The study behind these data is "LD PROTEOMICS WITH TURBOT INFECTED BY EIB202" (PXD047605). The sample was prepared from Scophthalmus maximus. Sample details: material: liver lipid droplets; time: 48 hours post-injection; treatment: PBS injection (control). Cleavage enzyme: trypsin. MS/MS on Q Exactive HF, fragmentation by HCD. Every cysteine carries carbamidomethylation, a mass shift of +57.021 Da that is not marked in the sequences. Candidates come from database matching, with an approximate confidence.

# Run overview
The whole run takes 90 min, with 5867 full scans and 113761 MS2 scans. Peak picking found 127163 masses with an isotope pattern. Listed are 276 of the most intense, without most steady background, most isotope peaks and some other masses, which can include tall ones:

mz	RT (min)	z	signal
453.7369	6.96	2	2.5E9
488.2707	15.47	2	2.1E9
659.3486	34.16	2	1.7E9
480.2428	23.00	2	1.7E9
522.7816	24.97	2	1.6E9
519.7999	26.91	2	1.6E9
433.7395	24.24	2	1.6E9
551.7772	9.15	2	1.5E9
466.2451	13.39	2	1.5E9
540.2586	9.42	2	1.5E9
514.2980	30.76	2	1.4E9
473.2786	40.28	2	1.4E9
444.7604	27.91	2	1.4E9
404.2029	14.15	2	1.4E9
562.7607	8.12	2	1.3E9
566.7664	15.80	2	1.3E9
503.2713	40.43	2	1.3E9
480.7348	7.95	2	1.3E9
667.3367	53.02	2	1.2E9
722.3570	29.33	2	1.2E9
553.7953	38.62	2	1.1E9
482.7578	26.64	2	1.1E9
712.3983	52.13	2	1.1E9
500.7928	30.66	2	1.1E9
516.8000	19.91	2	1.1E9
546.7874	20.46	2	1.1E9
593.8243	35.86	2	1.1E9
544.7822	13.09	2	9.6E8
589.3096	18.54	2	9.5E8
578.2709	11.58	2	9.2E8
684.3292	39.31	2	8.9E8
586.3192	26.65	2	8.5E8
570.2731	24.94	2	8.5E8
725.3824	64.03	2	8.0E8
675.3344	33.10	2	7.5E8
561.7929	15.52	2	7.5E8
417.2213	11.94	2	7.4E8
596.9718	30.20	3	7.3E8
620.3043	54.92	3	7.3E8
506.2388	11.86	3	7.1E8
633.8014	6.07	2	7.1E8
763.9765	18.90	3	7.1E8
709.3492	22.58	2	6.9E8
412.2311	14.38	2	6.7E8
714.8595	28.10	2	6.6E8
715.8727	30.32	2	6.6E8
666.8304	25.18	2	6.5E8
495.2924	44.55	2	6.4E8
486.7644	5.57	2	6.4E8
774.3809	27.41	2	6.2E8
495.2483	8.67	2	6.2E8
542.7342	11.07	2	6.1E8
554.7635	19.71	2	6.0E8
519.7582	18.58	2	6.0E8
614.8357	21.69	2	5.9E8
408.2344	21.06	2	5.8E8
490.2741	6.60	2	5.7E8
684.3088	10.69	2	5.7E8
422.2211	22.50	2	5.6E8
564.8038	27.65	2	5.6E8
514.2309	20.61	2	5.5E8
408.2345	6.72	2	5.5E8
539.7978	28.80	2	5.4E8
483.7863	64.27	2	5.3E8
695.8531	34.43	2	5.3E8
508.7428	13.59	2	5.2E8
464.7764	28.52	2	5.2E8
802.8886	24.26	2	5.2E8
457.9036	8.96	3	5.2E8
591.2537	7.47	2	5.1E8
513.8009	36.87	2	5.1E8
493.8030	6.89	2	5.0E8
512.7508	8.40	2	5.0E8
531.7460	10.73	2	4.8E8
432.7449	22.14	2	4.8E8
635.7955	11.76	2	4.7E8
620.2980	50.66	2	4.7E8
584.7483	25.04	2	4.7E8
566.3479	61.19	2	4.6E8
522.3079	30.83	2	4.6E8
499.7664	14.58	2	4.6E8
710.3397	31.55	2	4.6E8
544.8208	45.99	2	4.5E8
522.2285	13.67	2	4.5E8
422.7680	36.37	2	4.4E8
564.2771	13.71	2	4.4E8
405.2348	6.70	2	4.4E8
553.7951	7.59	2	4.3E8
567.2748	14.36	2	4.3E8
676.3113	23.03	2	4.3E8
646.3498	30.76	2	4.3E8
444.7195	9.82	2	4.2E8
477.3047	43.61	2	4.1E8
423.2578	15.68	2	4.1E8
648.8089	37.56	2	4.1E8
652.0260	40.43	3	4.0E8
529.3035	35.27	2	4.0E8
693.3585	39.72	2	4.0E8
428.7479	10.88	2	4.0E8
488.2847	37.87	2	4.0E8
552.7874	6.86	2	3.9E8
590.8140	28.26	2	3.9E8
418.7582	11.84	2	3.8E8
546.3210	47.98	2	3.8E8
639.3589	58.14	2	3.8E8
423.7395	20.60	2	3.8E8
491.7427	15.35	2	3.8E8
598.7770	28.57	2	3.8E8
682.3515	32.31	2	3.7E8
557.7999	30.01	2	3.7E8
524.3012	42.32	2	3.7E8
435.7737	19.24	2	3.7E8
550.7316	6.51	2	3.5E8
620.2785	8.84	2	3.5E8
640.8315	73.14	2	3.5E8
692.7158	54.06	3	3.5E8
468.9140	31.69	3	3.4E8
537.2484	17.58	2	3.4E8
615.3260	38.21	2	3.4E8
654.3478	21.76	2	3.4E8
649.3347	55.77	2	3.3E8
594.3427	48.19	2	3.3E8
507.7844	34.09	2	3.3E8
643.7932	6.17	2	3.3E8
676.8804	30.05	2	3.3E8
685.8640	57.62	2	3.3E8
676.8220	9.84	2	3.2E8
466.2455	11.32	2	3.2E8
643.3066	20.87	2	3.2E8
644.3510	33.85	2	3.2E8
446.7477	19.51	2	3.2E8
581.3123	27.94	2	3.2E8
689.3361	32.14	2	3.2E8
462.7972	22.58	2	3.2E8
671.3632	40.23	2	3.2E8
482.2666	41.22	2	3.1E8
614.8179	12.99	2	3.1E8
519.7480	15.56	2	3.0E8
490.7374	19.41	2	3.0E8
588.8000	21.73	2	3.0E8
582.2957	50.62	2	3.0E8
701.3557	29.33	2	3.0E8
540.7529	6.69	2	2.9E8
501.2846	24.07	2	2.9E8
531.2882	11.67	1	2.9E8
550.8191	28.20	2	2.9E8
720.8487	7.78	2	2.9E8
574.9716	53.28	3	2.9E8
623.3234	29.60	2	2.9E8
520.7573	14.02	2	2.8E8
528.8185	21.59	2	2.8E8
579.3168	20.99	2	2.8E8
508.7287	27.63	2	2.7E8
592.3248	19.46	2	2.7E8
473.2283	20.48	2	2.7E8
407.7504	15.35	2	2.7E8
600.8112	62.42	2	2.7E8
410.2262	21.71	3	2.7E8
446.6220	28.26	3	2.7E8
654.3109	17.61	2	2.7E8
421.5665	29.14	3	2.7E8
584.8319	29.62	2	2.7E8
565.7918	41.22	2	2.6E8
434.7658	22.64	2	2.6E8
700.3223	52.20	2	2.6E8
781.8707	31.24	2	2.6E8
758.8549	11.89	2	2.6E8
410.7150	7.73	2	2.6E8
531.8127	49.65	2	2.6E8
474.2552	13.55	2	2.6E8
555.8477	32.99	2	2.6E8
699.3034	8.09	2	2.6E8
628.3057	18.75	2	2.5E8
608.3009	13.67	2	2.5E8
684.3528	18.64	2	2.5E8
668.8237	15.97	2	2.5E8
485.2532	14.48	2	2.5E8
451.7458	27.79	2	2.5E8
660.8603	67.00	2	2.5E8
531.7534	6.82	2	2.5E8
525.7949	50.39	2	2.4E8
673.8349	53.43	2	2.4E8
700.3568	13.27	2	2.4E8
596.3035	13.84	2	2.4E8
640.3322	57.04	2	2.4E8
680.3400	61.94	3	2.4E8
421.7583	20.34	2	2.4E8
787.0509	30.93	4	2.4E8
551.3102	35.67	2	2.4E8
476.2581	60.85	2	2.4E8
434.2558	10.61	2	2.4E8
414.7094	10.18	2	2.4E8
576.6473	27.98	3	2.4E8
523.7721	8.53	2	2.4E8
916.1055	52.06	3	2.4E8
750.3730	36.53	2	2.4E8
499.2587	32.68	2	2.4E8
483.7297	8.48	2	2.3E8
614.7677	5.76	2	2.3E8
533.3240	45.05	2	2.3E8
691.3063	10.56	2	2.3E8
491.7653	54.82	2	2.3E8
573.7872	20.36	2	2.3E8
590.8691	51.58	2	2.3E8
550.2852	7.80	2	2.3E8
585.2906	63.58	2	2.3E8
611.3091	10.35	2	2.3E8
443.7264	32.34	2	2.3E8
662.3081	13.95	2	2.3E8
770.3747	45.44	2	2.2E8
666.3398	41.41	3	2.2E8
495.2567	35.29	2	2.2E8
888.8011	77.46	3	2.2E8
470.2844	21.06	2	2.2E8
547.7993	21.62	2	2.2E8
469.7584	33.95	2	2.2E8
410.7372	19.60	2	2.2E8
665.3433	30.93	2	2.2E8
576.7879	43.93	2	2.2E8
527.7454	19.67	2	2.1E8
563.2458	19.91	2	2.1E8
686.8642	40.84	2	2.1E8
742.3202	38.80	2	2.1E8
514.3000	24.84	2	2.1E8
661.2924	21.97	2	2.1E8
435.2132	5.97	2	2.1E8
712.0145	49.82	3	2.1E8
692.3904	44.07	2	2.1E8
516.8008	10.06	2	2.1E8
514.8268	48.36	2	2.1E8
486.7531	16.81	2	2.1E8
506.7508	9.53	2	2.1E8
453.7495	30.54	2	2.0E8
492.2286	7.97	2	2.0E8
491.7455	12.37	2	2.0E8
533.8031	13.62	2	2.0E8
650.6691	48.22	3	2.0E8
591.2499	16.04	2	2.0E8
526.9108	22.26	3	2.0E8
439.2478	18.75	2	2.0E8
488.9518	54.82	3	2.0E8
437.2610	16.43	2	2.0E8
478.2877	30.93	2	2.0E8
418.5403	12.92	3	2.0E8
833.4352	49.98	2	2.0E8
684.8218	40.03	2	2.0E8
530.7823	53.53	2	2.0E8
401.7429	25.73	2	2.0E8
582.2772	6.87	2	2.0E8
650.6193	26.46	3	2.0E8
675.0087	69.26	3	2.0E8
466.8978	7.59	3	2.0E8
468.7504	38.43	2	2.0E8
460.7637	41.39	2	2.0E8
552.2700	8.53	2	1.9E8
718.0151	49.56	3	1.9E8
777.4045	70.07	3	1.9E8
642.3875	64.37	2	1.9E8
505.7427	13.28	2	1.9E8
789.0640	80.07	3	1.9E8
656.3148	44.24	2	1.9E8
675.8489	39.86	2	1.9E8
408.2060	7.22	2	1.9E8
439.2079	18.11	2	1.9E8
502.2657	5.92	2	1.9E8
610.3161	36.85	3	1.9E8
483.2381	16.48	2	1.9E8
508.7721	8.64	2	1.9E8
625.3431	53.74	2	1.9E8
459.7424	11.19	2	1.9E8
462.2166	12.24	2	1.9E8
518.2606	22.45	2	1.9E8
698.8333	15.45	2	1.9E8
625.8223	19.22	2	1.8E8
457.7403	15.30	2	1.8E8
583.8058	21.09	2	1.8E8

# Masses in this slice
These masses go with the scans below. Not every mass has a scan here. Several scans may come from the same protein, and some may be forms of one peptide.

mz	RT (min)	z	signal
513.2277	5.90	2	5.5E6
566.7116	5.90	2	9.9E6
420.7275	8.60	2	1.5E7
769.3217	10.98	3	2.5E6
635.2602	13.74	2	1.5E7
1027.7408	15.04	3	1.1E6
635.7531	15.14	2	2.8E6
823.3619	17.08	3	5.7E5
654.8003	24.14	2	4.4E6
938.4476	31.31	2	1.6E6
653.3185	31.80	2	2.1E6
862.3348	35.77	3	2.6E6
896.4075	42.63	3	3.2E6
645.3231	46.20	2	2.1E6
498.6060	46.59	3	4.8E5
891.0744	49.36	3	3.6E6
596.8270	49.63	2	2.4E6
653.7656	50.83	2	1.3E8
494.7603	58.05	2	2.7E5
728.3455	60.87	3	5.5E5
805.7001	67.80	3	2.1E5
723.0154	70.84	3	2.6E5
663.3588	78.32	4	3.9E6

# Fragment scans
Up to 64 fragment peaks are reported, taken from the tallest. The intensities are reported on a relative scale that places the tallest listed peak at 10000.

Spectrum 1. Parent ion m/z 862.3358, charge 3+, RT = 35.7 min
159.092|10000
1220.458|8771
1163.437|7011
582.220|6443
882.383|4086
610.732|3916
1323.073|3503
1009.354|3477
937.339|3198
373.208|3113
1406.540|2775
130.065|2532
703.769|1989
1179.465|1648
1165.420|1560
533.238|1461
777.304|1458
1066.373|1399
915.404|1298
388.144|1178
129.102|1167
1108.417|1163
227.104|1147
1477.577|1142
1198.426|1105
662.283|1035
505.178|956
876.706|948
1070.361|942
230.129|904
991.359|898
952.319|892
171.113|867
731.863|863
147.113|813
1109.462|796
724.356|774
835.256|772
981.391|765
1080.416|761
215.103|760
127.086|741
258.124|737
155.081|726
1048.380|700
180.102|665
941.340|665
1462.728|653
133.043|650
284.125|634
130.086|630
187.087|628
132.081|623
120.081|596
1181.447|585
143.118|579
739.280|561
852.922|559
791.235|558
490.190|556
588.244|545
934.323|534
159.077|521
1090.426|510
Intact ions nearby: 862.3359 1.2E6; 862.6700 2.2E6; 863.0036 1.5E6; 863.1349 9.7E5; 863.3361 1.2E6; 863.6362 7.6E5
Putative peptide: VDACCCSVGVAWGPECDECPEK, probability 0.99
Ions assigned:
- 127.09: int(GP-CO)
- 129.10: y(1)-H2O
- 130.09: y(1)-NH3
- 133.04: imm(C(cam))
- 143.12: int(VA-CO)
- 147.11: y(1)
- 155.08: int(GP)
- 159.09: imm(W)
- 171.11: int(VA)
- 215.10: b(2)
- 227.10: int(PE)
- 230.13: int(AW-CO)
- 258.12: int(AW)
- 284.13: int(GPE)
- 373.21: y(3)
- 533.24: y(4)
- 582.22: y(9)(2+)
- 610.73: y(10)(2+)
- 662.28: y(5)
- 703.77: y(11)(2+)
- 777.30: y(6)
- 791.24: int(PECDEC)
- 835.26: b(7)-H2O
- 934.32: b(8)-H2O
- 937.34: y(7)
- 981.39: y(17)-H2O(2+)
- 1009.35: b(9)
- 1048.38: y(8)-H2O
- 1066.37: y(8)
- 1108.42: b(10)
- 1163.44: y(9)
- 1179.47: b(11)
- 1220.46: y(10)
- 1406.54: y(11)
- 1477.58: y(12)

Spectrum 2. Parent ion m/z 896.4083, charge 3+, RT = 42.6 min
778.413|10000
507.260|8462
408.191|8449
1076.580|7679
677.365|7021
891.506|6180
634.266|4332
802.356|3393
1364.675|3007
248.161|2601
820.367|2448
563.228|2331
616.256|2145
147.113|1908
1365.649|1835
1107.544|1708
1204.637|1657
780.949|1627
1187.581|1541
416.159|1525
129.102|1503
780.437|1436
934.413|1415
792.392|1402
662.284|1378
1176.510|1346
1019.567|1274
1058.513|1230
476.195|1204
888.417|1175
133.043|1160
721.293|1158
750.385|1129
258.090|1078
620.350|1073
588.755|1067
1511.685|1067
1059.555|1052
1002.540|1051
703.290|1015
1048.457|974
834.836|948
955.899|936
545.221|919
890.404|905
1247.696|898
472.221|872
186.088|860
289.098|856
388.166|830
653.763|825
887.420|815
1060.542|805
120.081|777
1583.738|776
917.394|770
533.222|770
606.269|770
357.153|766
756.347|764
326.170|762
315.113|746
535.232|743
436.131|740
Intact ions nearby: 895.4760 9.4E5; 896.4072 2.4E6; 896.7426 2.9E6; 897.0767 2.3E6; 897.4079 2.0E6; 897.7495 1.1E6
Putative peptide: TGPCFASVNNQM[Oxidation]CQGQLTGIVCTK, probability 0.99
Ions assigned:
- 120.08: imm(F)
- 129.10: y(1)-H2O
- 133.04: imm(C(cam))
- 147.11: y(1)
- 186.09: int(QG)
- 248.16: y(2)
- 258.09: int(PC)
- 289.10: int(CQ)
- 315.11: int(GPC)
- 357.15: int(NNQ)
- 388.17: a(4)
- 408.19: y(3)
- 416.16: b(4)
- 436.13: int(QM[Oxidation]C)
- 476.20: int(PCFA)
- 507.26: y(4)
- 535.23: a(5)
- 545.22: b(5)-H2O
- 563.23: b(5)
- 606.27: a(6)
- 616.26: b(6)-H2O
- 620.35: y(5)
- 634.27: b(6)
- 677.37: y(6)
- 703.29: b(7)-H2O
- 721.29: b(7)
- 756.35: y(13)(2+)
- 778.41: y(7)
- 802.36: b(8)-H2O
- 820.37: b(8)
- 890.40: parent-H2O(3+)
- 891.51: y(8)
- 917.39: b(9)-NH3
- 934.41: b(9)
- 1002.54: y(9)-NH3
- 1019.57: y(9)
- 1048.46: b(10)
- 1059.56: y(10)-NH3
- 1076.58: y(10)
- 1176.51: b(11)
- 1204.64: y(11)
- 1364.68: y(12)

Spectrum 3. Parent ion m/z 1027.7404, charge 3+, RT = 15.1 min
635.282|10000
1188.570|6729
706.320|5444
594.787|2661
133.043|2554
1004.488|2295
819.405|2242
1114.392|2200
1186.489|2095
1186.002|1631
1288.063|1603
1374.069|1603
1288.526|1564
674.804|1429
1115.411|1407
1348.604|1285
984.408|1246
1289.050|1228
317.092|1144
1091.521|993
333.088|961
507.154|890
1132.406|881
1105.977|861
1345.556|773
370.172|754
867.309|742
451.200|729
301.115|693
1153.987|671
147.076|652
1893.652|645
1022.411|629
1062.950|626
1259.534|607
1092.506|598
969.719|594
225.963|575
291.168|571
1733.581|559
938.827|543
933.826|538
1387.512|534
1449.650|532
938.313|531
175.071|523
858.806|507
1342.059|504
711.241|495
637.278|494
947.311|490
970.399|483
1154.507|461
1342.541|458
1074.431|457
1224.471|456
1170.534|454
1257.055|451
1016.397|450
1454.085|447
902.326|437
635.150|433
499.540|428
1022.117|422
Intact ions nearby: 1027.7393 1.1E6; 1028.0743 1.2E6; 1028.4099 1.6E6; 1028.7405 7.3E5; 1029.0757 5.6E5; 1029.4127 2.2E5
Putative peptide: SSCGDGFCSRPNM[Oxidation]CTCPSGQIAPSCGSK, probability 0.99
Ions assigned:
- 133.04: imm(C(cam))
- 147.08: a(2)
- 175.07: b(2)
- 291.17: y(3)
- 317.09: b(3)-H2O
- 333.09: int(CGD)
- 370.17: int(PSGQ)
- 451.20: y(4)
- 507.15: b(5)
- 594.79: y(12)(2+)
- 635.28: y(6)
- 674.80: y(13)(2+)
- 706.32: y(7)
- 711.24: b(7)
- 819.41: y(8)
- 858.81: b(15)-NH3(2+)
- 867.31: b(15)(2+)
- 938.31: b(16)-H2O(2+)
- 938.83: b(16)-NH3(2+)
- 947.31: b(16)(2+)
- 969.72: y(26)(3+)
- 984.41: y(18)(2+)
- 1004.49: y(10)
- 1091.52: y(11)
- 1105.98: y(20)(2+)
- 1114.39: b(10)
- 1153.99: y(21)-CH4SO(2+)
- 1186.00: y(21)(2+)
- 1188.57: y(12)
- 1259.53: y(22)(2+)
- 1342.06: y(25)-CH4SO(2+)
- 1345.56: y(24)(2+)
- 1348.60: y(13)
- 1374.07: y(25)(2+)
- 1387.51: b(25)-NH3(2+)
- 1449.65: y(14)
- 1454.09: y(26)(2+)
- 1893.65: b(16)

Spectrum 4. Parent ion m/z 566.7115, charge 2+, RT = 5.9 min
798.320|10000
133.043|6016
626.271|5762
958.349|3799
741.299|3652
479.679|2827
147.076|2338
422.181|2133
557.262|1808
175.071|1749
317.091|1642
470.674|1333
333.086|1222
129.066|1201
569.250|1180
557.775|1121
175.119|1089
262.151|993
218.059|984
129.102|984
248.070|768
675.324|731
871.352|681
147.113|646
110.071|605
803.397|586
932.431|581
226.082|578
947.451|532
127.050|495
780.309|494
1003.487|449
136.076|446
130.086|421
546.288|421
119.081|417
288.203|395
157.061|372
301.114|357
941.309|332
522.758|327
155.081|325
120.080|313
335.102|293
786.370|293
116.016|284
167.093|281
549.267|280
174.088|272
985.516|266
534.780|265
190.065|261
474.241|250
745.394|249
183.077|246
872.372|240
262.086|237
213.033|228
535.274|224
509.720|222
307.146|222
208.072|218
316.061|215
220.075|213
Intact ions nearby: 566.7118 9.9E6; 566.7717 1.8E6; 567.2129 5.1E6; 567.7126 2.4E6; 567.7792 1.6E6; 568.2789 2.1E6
Putative peptide: SSCGDGFCSR, probability 0.99
Ions assigned:
- 120.08: imm(F)
- 133.04: imm(C(cam))
- 147.08: a(2)
- 157.06: b(2)-H2O
- 175.07: b(2)
- 175.12: y(1)
- 190.07: int(CG-CO)
- 218.06: int(CG)
- 220.08: int(SC-CO)
- 248.07: int(SC)
- 262.15: y(2)
- 317.09: b(3)-H2O
- 333.09: int(CGD)
- 335.10: b(3)
- 422.18: y(3)
- 470.67: y(8)-H2O(2+)
- 479.68: y(8)(2+)
- 569.25: y(4)
- 626.27: y(5)
- 741.30: y(6)
- 780.31: y(7)-H2O
- 798.32: y(7)
- 958.35: y(8)

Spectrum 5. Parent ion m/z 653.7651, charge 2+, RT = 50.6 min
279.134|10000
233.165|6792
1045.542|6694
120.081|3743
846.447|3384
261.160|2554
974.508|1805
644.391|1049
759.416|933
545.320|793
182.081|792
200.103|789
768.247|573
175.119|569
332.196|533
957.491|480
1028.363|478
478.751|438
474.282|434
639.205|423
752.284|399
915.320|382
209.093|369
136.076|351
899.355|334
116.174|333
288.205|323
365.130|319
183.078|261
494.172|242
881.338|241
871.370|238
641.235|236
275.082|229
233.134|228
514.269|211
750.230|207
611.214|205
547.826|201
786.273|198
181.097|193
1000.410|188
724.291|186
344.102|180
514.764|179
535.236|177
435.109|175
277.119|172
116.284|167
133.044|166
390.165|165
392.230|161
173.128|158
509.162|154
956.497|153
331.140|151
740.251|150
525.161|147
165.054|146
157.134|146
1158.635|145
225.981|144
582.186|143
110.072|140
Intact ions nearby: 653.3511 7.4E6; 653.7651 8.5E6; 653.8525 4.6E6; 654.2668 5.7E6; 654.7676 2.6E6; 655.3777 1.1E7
Putative peptide: RPDGEGCMDNR, probability 0.30 / anything else, probability 0.70
Ions assigned:
- 133.04: imm(C(cam))
- 175.12: y(1)
- 535.24: y(4)
- 752.28: y(6)
- 881.34: y(7)
Another precursor seems to contribute: FIAQSDVAWLR, charge 2, m/z 653.35; its peaks: b(2) 261.16, y(2) 288.21, b(3) 332.20, y(3) 474.28, y(4) 545.32, y(5) 644.39, y(6) 759.42, y(7) 846.45, y(8) 974.51, y(9) 1045.54, y(10) 1158.64

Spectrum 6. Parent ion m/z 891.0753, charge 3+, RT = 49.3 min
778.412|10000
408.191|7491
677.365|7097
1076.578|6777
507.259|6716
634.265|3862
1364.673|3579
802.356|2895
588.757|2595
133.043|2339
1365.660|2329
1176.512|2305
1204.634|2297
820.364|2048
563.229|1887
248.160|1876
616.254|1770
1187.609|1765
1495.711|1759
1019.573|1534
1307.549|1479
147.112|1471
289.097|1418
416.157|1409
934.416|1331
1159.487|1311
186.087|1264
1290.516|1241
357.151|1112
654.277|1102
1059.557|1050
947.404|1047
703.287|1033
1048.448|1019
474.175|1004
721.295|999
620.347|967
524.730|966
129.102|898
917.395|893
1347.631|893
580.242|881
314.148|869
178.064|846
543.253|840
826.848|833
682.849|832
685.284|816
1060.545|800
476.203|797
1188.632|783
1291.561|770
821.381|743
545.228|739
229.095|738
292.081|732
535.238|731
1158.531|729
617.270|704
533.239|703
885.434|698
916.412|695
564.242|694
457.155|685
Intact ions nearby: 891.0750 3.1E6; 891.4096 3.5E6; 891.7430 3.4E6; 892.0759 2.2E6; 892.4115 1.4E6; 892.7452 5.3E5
Against scan 2, this peptide measures about 16.00 Da lighter. Shared peaks include scan 2's y(3), y(4), y(5), y(6), y(7), y(10), y(11) and y(12).
Putative peptide: TGPCFASVNNQMCQGQLTGIVCTK, probability 0.99
Ions assigned:
- 129.10: y(1)-H2O
- 133.04: imm(C(cam))
- 147.11: y(1)
- 186.09: int(QG)
- 229.10: int(NN)
- 248.16: y(2)
- 289.10: int(CQ)
- 292.08: int(MC)
- 314.15: int(QGQ)
- 357.15: int(NNQ)
- 408.19: y(3)
- 416.16: b(4)
- 474.18: int(CQGQ)
- 507.26: y(4)
- 563.23: b(5)
- 616.25: b(6)-H2O
- 620.35: y(5)
- 634.27: b(6)
- 677.37: y(6)
- 703.29: b(7)-H2O
- 721.30: b(7)
- 778.41: y(7)
- 802.36: b(8)-H2O
- 820.36: b(8)
- 934.42: b(9)
- 1048.45: b(10)
- 1059.56: y(10)-NH3
- 1076.58: y(10)
- 1159.49: b(11)-NH3
- 1176.51: b(11)
- 1187.61: y(11)-NH3
- 1204.63: y(11)
- 1290.52: b(12)-NH3
- 1307.55: b(12)
- 1347.63: y(12)-NH3
- 1364.67: y(12)
- 1495.71: y(13)

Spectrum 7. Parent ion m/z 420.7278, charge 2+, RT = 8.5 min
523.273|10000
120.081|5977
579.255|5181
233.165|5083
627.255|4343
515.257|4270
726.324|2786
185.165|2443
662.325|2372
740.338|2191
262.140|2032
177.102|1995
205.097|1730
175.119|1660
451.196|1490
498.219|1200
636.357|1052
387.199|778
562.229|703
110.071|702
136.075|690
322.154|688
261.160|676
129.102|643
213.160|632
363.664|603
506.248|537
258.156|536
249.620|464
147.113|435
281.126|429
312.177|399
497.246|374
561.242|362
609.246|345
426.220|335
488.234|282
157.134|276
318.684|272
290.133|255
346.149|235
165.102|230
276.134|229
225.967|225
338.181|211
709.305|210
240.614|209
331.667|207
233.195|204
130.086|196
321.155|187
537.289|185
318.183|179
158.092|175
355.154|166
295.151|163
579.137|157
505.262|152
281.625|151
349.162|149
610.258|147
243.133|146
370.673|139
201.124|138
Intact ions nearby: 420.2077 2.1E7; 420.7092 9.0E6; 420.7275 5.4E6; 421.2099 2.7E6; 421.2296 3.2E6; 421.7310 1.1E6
Putative peptide: GFIPNHR, probability 0.99
Ions assigned:
- 110.07: imm(H)
- 120.08: imm(F)
- 158.09: y(1)-NH3
- 175.12: y(1)
- 177.10: a(2)
- 205.10: b(2)
- 262.14: y(4)(2+)
- 295.15: y(2)-NH3
- 312.18: y(2)
- 318.18: b(3)
- 318.68: y(5)(2+)
- 349.16: int(PNH)
- 426.22: y(3)
- 505.26: y(4)-H2O
- 506.25: y(4)-NH3
- 523.27: y(4)
- 636.36: y(5)

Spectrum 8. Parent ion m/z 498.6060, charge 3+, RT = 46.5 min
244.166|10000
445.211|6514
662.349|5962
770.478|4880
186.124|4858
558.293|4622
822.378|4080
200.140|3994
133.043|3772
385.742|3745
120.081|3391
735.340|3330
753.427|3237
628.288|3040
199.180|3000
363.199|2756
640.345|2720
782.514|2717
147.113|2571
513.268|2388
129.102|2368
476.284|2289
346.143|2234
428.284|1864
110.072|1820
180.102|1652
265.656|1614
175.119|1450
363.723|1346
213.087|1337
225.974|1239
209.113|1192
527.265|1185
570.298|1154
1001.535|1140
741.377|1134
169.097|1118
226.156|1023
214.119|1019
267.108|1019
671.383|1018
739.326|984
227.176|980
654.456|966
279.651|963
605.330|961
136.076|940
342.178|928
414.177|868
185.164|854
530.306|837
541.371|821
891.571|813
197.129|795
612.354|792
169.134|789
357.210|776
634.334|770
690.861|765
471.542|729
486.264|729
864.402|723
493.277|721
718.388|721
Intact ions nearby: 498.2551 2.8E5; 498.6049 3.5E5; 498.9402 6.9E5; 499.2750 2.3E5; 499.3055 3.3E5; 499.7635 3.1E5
Putative peptide: LLEHFILN[Deamidated]GPDPK, probability 0.99
Ions assigned:
- 110.07: imm(H)
- 120.08: imm(F)
- 129.10: y(1)-H2O
- 147.11: y(1)
- 180.10: y(3)(2+)
- 199.18: a(2)
- 226.16: y(2)-H2O
- 227.18: b(2)
- 244.17: y(2)
- 414.18: int(EHF)
- 493.28: b(4)
- 513.27: y(5)
- 527.27: int(LEHF)
- 612.35: a(5)
- 628.29: y(6)
- 640.35: b(5)
- 690.86: y(12)(2+)
- 741.38: y(7)
- 753.43: b(6)
- 1001.54: y(9)

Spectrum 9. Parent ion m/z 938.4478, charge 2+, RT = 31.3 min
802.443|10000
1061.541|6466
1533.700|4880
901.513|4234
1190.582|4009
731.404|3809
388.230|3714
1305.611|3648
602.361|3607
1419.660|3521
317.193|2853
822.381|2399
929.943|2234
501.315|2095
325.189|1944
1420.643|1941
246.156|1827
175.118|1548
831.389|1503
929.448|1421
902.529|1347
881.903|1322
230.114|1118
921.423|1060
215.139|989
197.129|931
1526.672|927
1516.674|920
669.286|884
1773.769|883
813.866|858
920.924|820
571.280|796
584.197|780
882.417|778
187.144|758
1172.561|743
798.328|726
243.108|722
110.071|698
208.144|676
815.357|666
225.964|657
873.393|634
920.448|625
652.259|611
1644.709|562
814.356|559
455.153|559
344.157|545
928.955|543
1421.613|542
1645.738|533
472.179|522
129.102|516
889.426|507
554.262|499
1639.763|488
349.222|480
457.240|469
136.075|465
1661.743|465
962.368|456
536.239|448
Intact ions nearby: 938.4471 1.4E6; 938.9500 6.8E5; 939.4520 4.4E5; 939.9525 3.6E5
Putative peptide: ITQNNDECVAETLAAAR, probability 0.99
Ions assigned:
- 175.12: y(1)
- 187.14: a(2)
- 197.13: b(2)-H2O
- 215.14: b(2)
- 230.11: int(TQ)
- 243.11: int(QN)
- 246.16: y(2)
- 317.19: y(3)
- 325.19: b(3)-H2O
- 344.16: int(TQN)
- 388.23: y(4)
- 457.24: b(4)
- 472.18: int(QNND)
- 501.32: y(5)
- 554.26: b(5)-NH3
- 571.28: b(5)
- 602.36: y(6)
- 669.29: b(6)-NH3
- 731.40: y(7)
- 798.33: b(7)-NH3
- 802.44: y(8)
- 815.36: b(7)
- 822.38: y(15)-H2O(2+)
- 831.39: y(15)(2+)
- 873.39: y(16)-NH3(2+)
- 881.90: y(16)(2+)
- 901.51: y(9)
- 929.45: parent-H2O(2+)
- 929.94: parent-NH3(2+)
- 1061.54: y(10)
- 1172.56: y(11)-H2O
- 1190.58: y(11)
- 1305.61: y(12)
- 1419.66: y(13)
- 1516.67: y(14)-NH3
- 1533.70: y(14)
- 1644.71: y(15)-NH3
- 1661.74: y(15)

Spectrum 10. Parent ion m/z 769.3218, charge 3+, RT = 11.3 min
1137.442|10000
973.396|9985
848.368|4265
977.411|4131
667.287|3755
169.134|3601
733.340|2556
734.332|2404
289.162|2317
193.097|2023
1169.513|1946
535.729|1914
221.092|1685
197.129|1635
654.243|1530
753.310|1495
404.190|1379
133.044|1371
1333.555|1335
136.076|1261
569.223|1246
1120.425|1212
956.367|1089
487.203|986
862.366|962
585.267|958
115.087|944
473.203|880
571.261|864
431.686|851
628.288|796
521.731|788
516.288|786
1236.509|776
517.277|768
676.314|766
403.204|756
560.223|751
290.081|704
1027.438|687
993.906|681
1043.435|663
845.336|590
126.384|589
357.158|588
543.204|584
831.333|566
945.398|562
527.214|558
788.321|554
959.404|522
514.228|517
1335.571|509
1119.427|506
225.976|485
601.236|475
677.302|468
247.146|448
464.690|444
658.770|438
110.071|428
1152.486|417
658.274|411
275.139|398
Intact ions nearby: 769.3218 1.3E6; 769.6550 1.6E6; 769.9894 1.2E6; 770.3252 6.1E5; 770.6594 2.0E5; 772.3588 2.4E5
Putative peptide: GYVGNHCGQPVCENGCLN[Deamidated]GGR, probability 0.75 / GYVGNHCGQPVCEN[Deamidated]GCLNGGR, probability 0.20
Ions assigned for the first candidate:
- 110.07: imm(H)
- 133.04: imm(C(cam))
- 136.08: imm(Y)
- 169.13: int(PV-CO)
- 193.10: a(2)
- 197.13: int(PV)
- 221.09: b(2)
- 289.16: y(3)
- 290.08: int(CE)
- 357.16: int(PVC)
- 404.19: y(4)
- 487.20: b(9)(2+)
- 517.28: y(5)
- 527.21: b(10)-NH3(2+)
- 535.73: b(10)(2+)
- 560.22: y(10)-H2O(2+)
- 569.22: y(10)(2+)
- 585.27: b(11)(2+)
- 628.29: b(6)
- 658.27: y(12)-H2O(2+)
- 658.77: y(12)-NH3(2+)
- 667.29: y(12)(2+)
- 677.30: y(6)
- 734.33: y(7)
- 788.32: b(7)
- 831.33: y(8)-NH3
- 845.34: b(8)
- 848.37: y(8)
- 945.40: a(9)
- 956.37: b(9)-NH3
- 959.40: y(9)-H2O
- 973.40: b(9)
- 977.41: y(9)
- 993.91: y(18)(2+)
- 1043.44: y(19)(2+)
- 1119.43: y(10)-H2O
- 1120.43: y(10)-NH3
- 1137.44: y(10)
- 1152.49: b(11)-NH3
- 1169.51: b(11)
- 1236.51: y(11)
- 1333.56: y(12)

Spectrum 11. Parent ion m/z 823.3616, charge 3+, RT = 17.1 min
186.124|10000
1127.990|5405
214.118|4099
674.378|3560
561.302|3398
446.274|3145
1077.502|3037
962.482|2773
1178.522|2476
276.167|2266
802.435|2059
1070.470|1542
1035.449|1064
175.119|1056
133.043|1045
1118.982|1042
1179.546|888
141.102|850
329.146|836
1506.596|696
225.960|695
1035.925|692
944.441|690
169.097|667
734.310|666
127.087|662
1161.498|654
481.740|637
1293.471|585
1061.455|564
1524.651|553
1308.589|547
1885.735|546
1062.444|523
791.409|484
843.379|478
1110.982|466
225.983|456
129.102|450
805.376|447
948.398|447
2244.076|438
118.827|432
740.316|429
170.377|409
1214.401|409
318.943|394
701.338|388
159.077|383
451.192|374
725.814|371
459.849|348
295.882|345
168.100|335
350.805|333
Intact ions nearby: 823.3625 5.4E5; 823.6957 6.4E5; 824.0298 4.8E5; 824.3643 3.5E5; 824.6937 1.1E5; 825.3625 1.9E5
Putative peptide: NVDAGKEETGCETDCQIDGITR, probability 0.99
Ions assigned:
- 133.04: imm(C(cam))
- 159.08: int(TG)
- 175.12: y(1)
- 186.12: a(2)
- 214.12: b(2)
- 276.17: y(2)
- 329.15: b(3)
- 446.27: y(4)
- 481.74: y(8)(2+)
- 561.30: y(5)
- 674.38: y(6)
- 725.81: y(12)-NH3(2+)
- 734.31: y(12)(2+)
- 802.44: y(7)
- 843.38: b(8)
- 944.44: b(9)
- 962.48: y(8)
- 1061.46: y(19)-H2O(2+)
- 1070.47: y(19)(2+)
- 1077.50: y(9)
- 1118.98: y(20)-H2O(2+)
- 1127.99: y(20)(2+)
- 1161.50: b(11)
- 1506.60: b(14)
- 1524.65: y(13)

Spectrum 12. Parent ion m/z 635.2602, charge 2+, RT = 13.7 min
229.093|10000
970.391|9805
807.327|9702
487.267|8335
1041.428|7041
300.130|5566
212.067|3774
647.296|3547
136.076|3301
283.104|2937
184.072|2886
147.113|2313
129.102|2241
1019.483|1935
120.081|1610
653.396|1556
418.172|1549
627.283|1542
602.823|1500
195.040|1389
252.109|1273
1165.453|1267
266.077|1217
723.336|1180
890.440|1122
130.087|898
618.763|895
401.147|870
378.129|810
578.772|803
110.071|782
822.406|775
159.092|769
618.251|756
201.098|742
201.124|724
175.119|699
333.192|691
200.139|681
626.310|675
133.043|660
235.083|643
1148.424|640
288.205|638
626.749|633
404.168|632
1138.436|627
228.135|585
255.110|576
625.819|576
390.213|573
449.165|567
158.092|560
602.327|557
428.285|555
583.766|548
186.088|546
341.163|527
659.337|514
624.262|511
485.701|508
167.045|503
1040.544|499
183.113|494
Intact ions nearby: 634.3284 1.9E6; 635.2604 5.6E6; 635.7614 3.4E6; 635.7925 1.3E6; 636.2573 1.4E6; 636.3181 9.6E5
Putative peptide: NNAYCCPGWK, probability 0.99
Ions assigned:
- 129.10: y(1)-H2O
- 130.09: y(1)-NH3
- 133.04: imm(C(cam))
- 136.08: imm(Y)
- 147.11: y(1)
- 158.09: int(NA-CO)
- 159.09: imm(W)
- 186.09: int(NA)
- 201.10: a(2)
- 212.07: b(2)-NH3
- 229.09: b(2)
- 283.10: b(3)-NH3
- 300.13: b(3)
- 333.19: y(2)
- 341.16: int(PGW)
- 390.21: y(3)
- 404.17: y(6)(2+)
- 485.70: y(7)(2+)
- 487.27: y(4)
- 626.75: parent-NH3(2+)
- 647.30: y(5)
- 807.33: y(6)
- 970.39: y(7)
- 1041.43: y(8)
- 1138.44: y(9)-NH3
Another precursor seems to contribute: FDDAVVQSDM[Oxidation]K, charge 2, m/z 635.79; its peaks: b(3) 378.13, b(4) 449.17, y(5) 624.26, y(6) 723.34, y(7) 822.41

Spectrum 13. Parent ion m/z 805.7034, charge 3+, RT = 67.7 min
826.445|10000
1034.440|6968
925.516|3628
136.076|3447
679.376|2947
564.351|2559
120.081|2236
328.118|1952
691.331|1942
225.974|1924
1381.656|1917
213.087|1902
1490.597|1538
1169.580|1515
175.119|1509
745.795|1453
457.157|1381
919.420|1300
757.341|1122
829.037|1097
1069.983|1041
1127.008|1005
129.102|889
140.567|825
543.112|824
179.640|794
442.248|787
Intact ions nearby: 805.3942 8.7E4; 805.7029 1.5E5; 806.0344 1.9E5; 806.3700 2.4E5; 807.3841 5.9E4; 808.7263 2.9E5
Putative peptide: YNCRPDLDPDDEVFDYILR, probability 0.90
Ions assigned:
- 120.08: imm(F)
- 136.08: imm(Y)
- 175.12: y(1)
- 213.09: int(PD)
- 457.16: int(PDDE)
- 564.35: y(4)
- 679.38: y(5)
- 691.33: y(11)(2+)
- 745.80: b(12)(2+)
- 826.45: y(6)
- 919.42: b(7)
- 925.52: y(7)
- 1034.44: b(8)
- 1169.58: y(9)
- 1381.66: y(11)
- 1490.60: b(12)

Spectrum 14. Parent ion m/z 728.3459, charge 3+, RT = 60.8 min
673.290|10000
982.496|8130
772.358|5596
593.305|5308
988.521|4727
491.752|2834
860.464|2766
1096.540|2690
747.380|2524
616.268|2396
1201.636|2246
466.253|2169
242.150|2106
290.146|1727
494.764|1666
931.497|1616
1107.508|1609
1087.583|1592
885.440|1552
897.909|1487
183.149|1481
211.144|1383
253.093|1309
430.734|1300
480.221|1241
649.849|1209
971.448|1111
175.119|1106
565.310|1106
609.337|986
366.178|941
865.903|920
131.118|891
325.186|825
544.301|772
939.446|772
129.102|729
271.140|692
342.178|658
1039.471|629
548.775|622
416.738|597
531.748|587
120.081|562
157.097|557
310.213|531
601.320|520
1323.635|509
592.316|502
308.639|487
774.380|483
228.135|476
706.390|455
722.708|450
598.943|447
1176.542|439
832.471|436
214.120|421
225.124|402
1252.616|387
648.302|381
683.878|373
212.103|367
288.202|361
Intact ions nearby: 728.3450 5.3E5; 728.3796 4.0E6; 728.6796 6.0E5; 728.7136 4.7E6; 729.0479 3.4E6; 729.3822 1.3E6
Putative peptide: LQFPM[Oxidation]NIFHSGSDEFEIR, probability 0.90
Ions assigned:
- 120.08: imm(F)
- 175.12: y(1)
- 225.12: b(2)-NH3
- 242.15: b(2)
- 288.20: y(2)
- 598.94: y(15)(3+)
- 897.91: y(15)(2+)
- 939.45: y(16)-CH4SO(2+)
- 971.45: y(16)(2+)
- 1039.47: y(9)
Another precursor seems to contribute: DHINLPGIAGVNPLVGPNDDR, charge 3, m/z 728.38; its peaks: b(2) 253.09, y(2) 290.15, b(3) 366.18, b(4) 480.22, b(5) 593.31, y(5) 616.27, y(6) 673.29, b(7) 747.38, y(7) 772.36, b(8) 860.46, y(8) 885.44, b(9) 931.50, y(9) 982.50, b(10) 988.52, b(11) 1087.58, y(10) 1096.54, b(12) 1201.64

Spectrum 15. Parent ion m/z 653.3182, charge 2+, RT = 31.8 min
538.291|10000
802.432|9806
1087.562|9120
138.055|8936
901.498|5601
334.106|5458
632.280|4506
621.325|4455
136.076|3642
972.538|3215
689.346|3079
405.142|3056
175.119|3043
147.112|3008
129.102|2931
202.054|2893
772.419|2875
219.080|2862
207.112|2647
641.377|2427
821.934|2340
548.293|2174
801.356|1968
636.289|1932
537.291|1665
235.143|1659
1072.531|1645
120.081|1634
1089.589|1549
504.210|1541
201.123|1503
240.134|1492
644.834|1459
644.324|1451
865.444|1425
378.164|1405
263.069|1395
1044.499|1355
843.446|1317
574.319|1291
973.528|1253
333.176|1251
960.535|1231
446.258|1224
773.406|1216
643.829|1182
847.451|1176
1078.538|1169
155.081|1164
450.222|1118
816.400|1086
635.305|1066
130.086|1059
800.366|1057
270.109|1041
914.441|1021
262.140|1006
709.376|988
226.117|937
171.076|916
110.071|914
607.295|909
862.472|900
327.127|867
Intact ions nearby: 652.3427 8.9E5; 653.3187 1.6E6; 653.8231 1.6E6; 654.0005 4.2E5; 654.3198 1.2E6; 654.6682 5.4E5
Putative peptide: AM[Oxidation]DAVLDQLADK, probability 0.90
Ions assigned:
- 129.10: y(1)-H2O
- 130.09: y(1)-NH3
- 147.11: y(1)
- 155.08: b(2)-CH4SO
- 219.08: b(2)
- 262.14: y(2)
- 270.11: b(3)-CH4SO
- 333.18: y(3)
- 334.11: b(3)
- 405.14: b(4)
- 446.26: y(4)
- 504.21: b(5)
- 574.32: y(5)
- 621.33: parent-CH4SO(2+)
- 644.32: parent-H2O(2+)
- 689.35: y(6)
- 802.43: y(7)
- 901.50: y(8)
- 972.54: y(9)
- 1044.50: b(10)
- 1087.56: y(10)

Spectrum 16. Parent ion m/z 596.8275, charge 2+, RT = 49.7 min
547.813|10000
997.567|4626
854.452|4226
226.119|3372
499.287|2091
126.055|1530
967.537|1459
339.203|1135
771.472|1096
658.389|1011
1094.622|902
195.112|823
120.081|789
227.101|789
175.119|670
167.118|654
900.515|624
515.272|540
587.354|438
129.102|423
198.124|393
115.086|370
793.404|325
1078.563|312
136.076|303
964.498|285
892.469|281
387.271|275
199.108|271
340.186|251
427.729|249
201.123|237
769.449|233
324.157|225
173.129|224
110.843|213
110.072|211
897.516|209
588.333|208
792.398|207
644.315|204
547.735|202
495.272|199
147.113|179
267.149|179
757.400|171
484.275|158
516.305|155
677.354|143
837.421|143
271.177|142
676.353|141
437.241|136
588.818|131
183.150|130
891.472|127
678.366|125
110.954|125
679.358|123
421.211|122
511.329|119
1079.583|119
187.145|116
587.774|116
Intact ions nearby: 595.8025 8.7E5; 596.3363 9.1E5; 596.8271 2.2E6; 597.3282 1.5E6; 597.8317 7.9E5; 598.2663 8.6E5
Putative peptide: PQLPIEGPWR, probability 0.99
Ions assigned:
- 175.12: y(1)
- 198.12: a(2)
- 226.12: b(2)
- 339.20: b(3)
- 340.19: int(PIE)
- 427.73: y(7)(2+)
- 484.28: y(8)(2+)
- 515.27: y(4)
- 644.32: y(5)
- 757.40: y(6)
- 837.42: y(7)-NH3
- 854.45: y(7)
- 967.54: y(8)
- 1078.56: y(9)-NH3

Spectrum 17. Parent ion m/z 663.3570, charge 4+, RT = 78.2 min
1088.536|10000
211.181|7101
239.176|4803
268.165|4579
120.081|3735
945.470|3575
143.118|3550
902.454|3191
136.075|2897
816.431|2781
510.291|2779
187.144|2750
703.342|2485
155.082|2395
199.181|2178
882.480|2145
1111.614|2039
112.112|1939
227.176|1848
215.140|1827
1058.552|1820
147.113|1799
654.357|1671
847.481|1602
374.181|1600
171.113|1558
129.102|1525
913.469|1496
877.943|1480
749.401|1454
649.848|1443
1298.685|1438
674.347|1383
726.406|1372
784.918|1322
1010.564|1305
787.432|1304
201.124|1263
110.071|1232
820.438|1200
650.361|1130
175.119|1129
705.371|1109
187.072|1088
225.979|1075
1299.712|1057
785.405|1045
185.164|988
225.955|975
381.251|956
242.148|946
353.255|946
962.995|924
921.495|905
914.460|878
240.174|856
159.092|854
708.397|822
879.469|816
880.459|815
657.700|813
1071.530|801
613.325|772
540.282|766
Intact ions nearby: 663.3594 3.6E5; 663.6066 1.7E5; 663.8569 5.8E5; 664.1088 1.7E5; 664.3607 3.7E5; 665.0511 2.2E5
Putative peptide: AVGAIVGSAVADAAAQPLHWVYDLQK, probability 0.90
Ions assigned:
- 110.07: imm(H)
- 129.10: y(1)-H2O
- 136.08: imm(Y)
- 143.12: a(2)
- 147.11: y(1)
- 159.09: imm(W)
- 171.11: b(2)
- 242.15: int(GAI)
- 649.85: y(10)(2+)
- 705.37: y(11)-NH3(2+)
- 708.40: b(9)-H2O
- 726.41: b(9)
- 749.40: y(12)(2+)
- 784.92: y(13)(2+)
- 820.44: y(14)(2+)
- 877.94: y(15)(2+)
- 913.47: y(16)(2+)
- 963.00: y(17)(2+)
- 1071.53: y(8)-NH3
- 1088.54: y(8)
- 1298.69: y(10)

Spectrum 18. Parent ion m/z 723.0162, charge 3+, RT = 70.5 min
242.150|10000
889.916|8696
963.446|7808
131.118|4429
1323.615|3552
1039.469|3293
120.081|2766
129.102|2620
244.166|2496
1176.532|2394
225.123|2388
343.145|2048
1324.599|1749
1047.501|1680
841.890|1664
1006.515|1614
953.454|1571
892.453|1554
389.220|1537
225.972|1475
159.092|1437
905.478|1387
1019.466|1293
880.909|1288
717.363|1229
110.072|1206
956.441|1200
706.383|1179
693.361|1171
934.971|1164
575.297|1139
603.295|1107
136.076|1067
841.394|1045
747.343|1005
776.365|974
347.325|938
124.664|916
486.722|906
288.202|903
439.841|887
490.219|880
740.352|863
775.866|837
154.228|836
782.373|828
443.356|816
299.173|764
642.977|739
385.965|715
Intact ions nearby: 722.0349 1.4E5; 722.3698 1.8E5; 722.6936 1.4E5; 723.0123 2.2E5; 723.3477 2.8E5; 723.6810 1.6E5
Against scan 14, the neutral mass is about 15.99 Da lighter. Recurring here: that scan's b(2), y(2) and y(9). Moved by the same mass, divided by the ion's charge: that scan's y(15)(2+) to 889.92, y(16)(2+) to 963.45.
Putative peptide: LQFPMNIFHSGSDEFEIR, probability 0.99
Ions assigned:
- 110.07: imm(H)
- 120.08: imm(F)
- 225.12: b(2)-NH3
- 242.15: b(2)
- 288.20: y(2)
- 343.15: int(PMN)
- 389.22: b(3)
- 603.30: int(PMNIF)
- 693.36: y(5)
- 775.87: y(13)(2+)
- 776.37: y(13)(2+)+i
- 841.39: y(14)(2+)
- 841.89: y(14)(2+)+i
- 880.91: y(15)-H2O(2+)
- 889.92: y(15)(2+)
- 963.45: y(16)(2+)
- 1039.47: y(9)
- 1176.53: y(10)
- 1323.62: y(11)

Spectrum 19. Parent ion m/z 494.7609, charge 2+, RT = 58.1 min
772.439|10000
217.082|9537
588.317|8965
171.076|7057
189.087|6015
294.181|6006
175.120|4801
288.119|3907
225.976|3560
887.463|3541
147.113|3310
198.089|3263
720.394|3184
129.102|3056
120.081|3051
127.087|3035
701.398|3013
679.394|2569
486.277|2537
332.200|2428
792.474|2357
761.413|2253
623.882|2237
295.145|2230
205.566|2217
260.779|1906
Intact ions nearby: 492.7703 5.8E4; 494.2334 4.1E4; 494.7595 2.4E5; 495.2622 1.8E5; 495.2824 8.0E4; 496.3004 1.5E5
Putative peptide: TDAIFFFK, probability 0.99
Ions assigned:
- 120.08: imm(F)
- 129.10: y(1)-H2O
- 147.11: y(1)
- 189.09: a(2)
- 217.08: b(2)
- 288.12: b(3)
- 294.18: y(2)
- 295.15: int(FF)
- 332.20: int(AIF)
- 588.32: y(4)
- 701.40: y(5)
- 772.44: y(6)
- 887.46: y(7)

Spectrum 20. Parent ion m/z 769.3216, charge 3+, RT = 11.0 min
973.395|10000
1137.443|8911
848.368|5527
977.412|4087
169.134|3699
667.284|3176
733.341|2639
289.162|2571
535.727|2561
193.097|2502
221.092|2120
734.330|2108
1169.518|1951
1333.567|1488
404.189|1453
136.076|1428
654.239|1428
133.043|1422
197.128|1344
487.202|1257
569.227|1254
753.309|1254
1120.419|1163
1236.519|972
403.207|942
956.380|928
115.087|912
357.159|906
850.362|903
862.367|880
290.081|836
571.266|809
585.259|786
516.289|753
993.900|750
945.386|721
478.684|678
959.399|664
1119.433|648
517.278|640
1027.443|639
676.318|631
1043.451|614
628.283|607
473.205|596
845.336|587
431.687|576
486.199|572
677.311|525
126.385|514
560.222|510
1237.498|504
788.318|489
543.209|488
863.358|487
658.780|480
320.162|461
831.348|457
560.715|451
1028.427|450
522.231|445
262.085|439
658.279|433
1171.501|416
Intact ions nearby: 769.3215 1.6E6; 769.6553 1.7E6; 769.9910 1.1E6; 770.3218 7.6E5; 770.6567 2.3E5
Putative peptide: GYVGNHCGQPVCEN[Deamidated]GCLNGGR, probability 0.65 / GYVGNHCGQPVCENGCLN[Deamidated]GGR, probability 0.35
Ions assigned for the first candidate:
- 133.04: imm(C(cam))
- 136.08: imm(Y)
- 169.13: int(PV-CO)
- 193.10: a(2)
- 197.13: int(PV)
- 221.09: b(2)
- 262.09: int(CE-CO)
- 289.16: y(3)
- 290.08: int(CE)
- 320.16: b(3)
- 357.16: int(PVC)
- 403.21: y(4)
- 478.68: b(9)-NH3(2+)
- 486.20: int(PVCE)
- 487.20: b(9)(2+)
- 516.29: y(5)
- 535.73: b(10)(2+)
- 560.22: y(10)-H2O(2+)
- 560.72: y(10)-NH3(2+)
- 569.23: y(10)(2+)
- 585.26: b(11)(2+)
- 628.28: b(6)
- 658.28: y(12)-H2O(2+)
- 658.78: y(12)-H2O(2+)+i
- 667.28: y(12)(2+)
- 676.32: y(6)
- 733.34: y(7)
- 788.32: b(7)
- 831.35: y(8)-NH3
- 845.34: b(8)
- 848.37: y(8)
- 959.40: y(9)-H2O
- 973.40: b(9)
- 977.41: y(9)
- 993.90: y(18)(2+)
- 1119.43: y(10)-H2O
- 1120.42: y(10)-NH3
- 1137.44: y(10)
- 1169.52: b(11)
- 1236.52: y(11)
- 1333.57: y(12)

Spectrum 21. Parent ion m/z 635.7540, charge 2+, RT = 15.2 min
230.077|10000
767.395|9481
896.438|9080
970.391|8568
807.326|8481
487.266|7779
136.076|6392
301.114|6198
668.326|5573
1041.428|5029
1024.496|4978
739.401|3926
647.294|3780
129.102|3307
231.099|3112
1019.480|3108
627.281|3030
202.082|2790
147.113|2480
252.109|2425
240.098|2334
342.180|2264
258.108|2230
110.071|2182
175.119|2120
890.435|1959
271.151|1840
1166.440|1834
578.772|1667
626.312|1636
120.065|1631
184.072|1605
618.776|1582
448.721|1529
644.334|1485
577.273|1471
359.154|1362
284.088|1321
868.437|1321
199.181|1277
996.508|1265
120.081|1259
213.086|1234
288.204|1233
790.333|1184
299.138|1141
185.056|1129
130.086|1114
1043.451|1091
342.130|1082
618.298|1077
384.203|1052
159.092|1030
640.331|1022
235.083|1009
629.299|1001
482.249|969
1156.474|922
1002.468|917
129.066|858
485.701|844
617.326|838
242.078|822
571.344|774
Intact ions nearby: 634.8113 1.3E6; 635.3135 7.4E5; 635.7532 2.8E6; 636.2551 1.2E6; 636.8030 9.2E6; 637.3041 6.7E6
Compared with scan 12, the neutral mass is about 0.99 Da heavier. Shared peaks include that scan's y(1), y(4), y(5), y(6), y(7), y(7)(2+) and y(8). Shifted by that mass: that scan's b(2) to 230.08, b(3) to 301.11.
Putative peptide: NN[Deamidated]AYCCPGWK, probability 0.70 / N[Deamidated]NAYCCPGWK, probability 0.30
Ions assigned for the first candidate:
- 129.10: y(1)-H2O
- 130.09: y(1)-NH3
- 136.08: imm(Y)
- 147.11: y(1)
- 159.09: imm(W)
- 202.08: a(2)
- 230.08: b(2)
- 284.09: b(3)-NH3
- 301.11: b(3)
- 485.70: y(7)(2+)
- 487.27: y(4)
- 647.29: y(5)
- 807.33: y(6)
- 970.39: y(7)
- 1041.43: y(8)

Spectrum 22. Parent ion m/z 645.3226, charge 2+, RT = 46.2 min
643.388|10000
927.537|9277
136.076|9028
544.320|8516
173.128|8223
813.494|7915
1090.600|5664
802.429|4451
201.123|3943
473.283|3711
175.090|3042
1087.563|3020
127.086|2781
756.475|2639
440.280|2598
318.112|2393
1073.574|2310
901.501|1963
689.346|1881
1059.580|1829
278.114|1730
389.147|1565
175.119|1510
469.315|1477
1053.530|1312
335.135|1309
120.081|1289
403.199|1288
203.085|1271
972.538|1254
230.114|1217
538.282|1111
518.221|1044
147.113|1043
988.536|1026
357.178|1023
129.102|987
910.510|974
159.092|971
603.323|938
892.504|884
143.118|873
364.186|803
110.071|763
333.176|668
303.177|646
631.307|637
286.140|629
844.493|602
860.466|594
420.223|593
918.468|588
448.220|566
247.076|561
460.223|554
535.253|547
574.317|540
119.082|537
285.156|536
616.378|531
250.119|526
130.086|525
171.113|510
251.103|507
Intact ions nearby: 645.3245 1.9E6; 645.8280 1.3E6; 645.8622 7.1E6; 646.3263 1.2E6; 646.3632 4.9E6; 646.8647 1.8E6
Compared with scan 15, the neutral mass is about 15.99 Da lighter. Recurring here: that scan's y(1), y(3), y(5), y(6), y(7), y(8), y(9) and y(10). Moved by the same mass: that scan's b(2) to 203.09, b(3) to 318.11, b(4) to 389.15.
Putative peptide: AMDAVLDQLADK, probability 0.99
Ions assigned:
- 129.10: y(1)-H2O
- 130.09: y(1)-NH3
- 147.11: y(1)
- 175.09: a(2)
- 203.09: b(2)
- 318.11: b(3)
- 333.18: y(3)
- 389.15: b(4)
- 574.32: y(5)
- 689.35: y(6)
- 802.43: y(7)
- 901.50: y(8)
- 972.54: y(9)
- 1087.56: y(10)
Another precursor seems to contribute: SLYNGLVAGLQR, charge 2, m/z 645.86; its peaks: y(1) 175.12, b(2) 201.12, y(2) 303.18, b(3) 364.19, y(4) 473.28, b(5) 535.25, y(5) 544.32, y(6) 643.39, y(7) 756.48, y(8) 813.49, y(9) 927.54, y(10) 1090.60

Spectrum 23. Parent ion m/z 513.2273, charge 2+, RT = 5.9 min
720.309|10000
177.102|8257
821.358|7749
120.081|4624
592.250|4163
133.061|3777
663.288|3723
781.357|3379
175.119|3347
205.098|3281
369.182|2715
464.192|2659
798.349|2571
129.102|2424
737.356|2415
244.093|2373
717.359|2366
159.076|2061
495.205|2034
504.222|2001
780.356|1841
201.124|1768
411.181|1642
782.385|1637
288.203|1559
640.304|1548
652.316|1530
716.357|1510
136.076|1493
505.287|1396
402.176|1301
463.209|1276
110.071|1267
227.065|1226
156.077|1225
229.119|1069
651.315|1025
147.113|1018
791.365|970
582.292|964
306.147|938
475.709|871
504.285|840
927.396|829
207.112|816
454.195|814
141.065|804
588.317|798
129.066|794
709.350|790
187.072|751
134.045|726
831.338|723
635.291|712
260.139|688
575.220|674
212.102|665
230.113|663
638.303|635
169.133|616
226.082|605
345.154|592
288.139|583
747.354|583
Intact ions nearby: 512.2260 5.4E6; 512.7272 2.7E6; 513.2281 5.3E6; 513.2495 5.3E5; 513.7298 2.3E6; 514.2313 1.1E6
Putative peptide: GFTGAQCER, probability 0.99
Ions assigned:
- 120.08: imm(F)
- 129.07: int(GA)
- 141.07: int(TG-H2O)
- 159.08: int(TG)
- 175.12: y(1)
- 177.10: a(2)
- 205.10: b(2)
- 212.10: int(TGA-H2O)
- 230.11: int(TGA)
- 306.15: b(3)
- 345.15: b(4)-H2O
- 402.18: y(7)-H2O(2+)
- 411.18: y(7)(2+)
- 464.19: y(3)
- 475.71: y(8)-H2O(2+)
- 504.22: parent-H2O(2+)
- 575.22: y(4)-NH3
- 592.25: y(4)
- 663.29: y(5)
- 720.31: y(6)
- 821.36: y(7)

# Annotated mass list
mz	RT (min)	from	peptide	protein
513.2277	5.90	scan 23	GFTGAQCER	Fibrillin-1 (A0A2U9BBN6)
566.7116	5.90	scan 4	SSCGDGFCSR	Fibrillin-1 (A0A2U9BBN6)
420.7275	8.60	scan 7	GFIPNHR	Fibrillin-1 (A0A2U9BBN6)
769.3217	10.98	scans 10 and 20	GYVGNHCGQPVCENGCLN[Deamidated]GGR (site uncertain)	Fibrillin-1 (A0A2U9BBN6)
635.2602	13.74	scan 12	NNAYCCPGWK	Fibrillin-1 (A0A2U9BBN6)
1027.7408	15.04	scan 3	SSCGDGFCSRPNM[Oxidation]CTCPSGQIAPSCGSK	Fibrillin-1 (A0A2U9BBN6)
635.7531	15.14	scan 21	NN[Deamidated]AYCCPGWK (site uncertain)	Fibrillin-1 (A0A2U9BBN6)
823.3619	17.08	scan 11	NVDAGKEETGCETDCQIDGITR	Translation initiation factor eIF2B subunit epsilon (A0A6A4TPW4)
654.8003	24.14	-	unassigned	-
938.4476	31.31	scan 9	ITQNNDECVAETLAAAR	Translation initiation factor eIF2B subunit epsilon (A0A6A4TPW4)
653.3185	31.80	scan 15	AM[Oxidation]DAVLDQLADK	a variant or close relative of Translation initiation factor eIF2B subunit epsilon (A0A6A4TPW4)
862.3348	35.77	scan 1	VDACCCSVGVAWGPECDECPEK	a variant or close relative of Fibrillin-1 (A0A2U9BBN6)
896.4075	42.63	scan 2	TGPCFASVNNQM[Oxidation]CQGQLTGIVCTK	Fibrillin-1 (A0A2U9BBN6)
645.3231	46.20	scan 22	AMDAVLDQLADK	a variant or close relative of Translation initiation factor eIF2B subunit epsilon (A0A6A4TPW4)
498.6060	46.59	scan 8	LLEHFILN[Deamidated]GPDPK	Translation initiation factor eIF2B subunit epsilon (A0A6A4TPW4)
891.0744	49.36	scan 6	TGPCFASVNNQMCQGQLTGIVCTK	Fibrillin-1 (A0A2U9BBN6)
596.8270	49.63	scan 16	PQLPIEGPWR	Translation initiation factor eIF2B subunit epsilon (A0A6A4TPW4)
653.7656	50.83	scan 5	RPDGEGCMDNR (only a guess)	a variant or close relative of Fibrillin-1 (A0A2U9BBN6), if the peptide is right
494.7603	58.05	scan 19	TDAIFFFK	Nucleotide-binding oligomerization domain-containing protein 1 (A0A6A4RTH2)
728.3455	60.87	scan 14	LQFPM[Oxidation]NIFHSGSDEFEIR	Translation initiation factor eIF2B subunit epsilon (A0A6A4TPW4)
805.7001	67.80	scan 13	YNCRPDLDPDDEVFDYILR	Nucleotide-binding oligomerization domain-containing protein 1 (A0A6A4RTH2)
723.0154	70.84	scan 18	LQFPMNIFHSGSDEFEIR	Translation initiation factor eIF2B subunit epsilon (A0A6A4TPW4)
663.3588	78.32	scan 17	AVGAIVGSAVADAAAQPLHWVYDLQK	Translation initiation factor eIF2B subunit epsilon (A0A6A4TPW4)

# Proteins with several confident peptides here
- Scans 1, 2, 3, 4, 6, 7, 10, 12, 20, 21 and 23: 8 peptides of Fibrillin-1 (SMAX5B_012734, A0A2U9BBN6) or of its close relatives. Scan 5 may belong here too.
- Scans 8, 9, 11, 14, 15, 16, 17, 18 and 22: 7 peptides of Translation initiation factor eIF2B subunit epsilon (F2P81_000968, A0A6A4TPW4) or of its close relatives.
- Scans 13 and 19: 2 peptides of Nucleotide-binding oligomerization domain-containing protein 1 (F2P81_025052, A0A6A4RTH2). These scans cover residues 215-222 and 246-264 of its 1189 residues.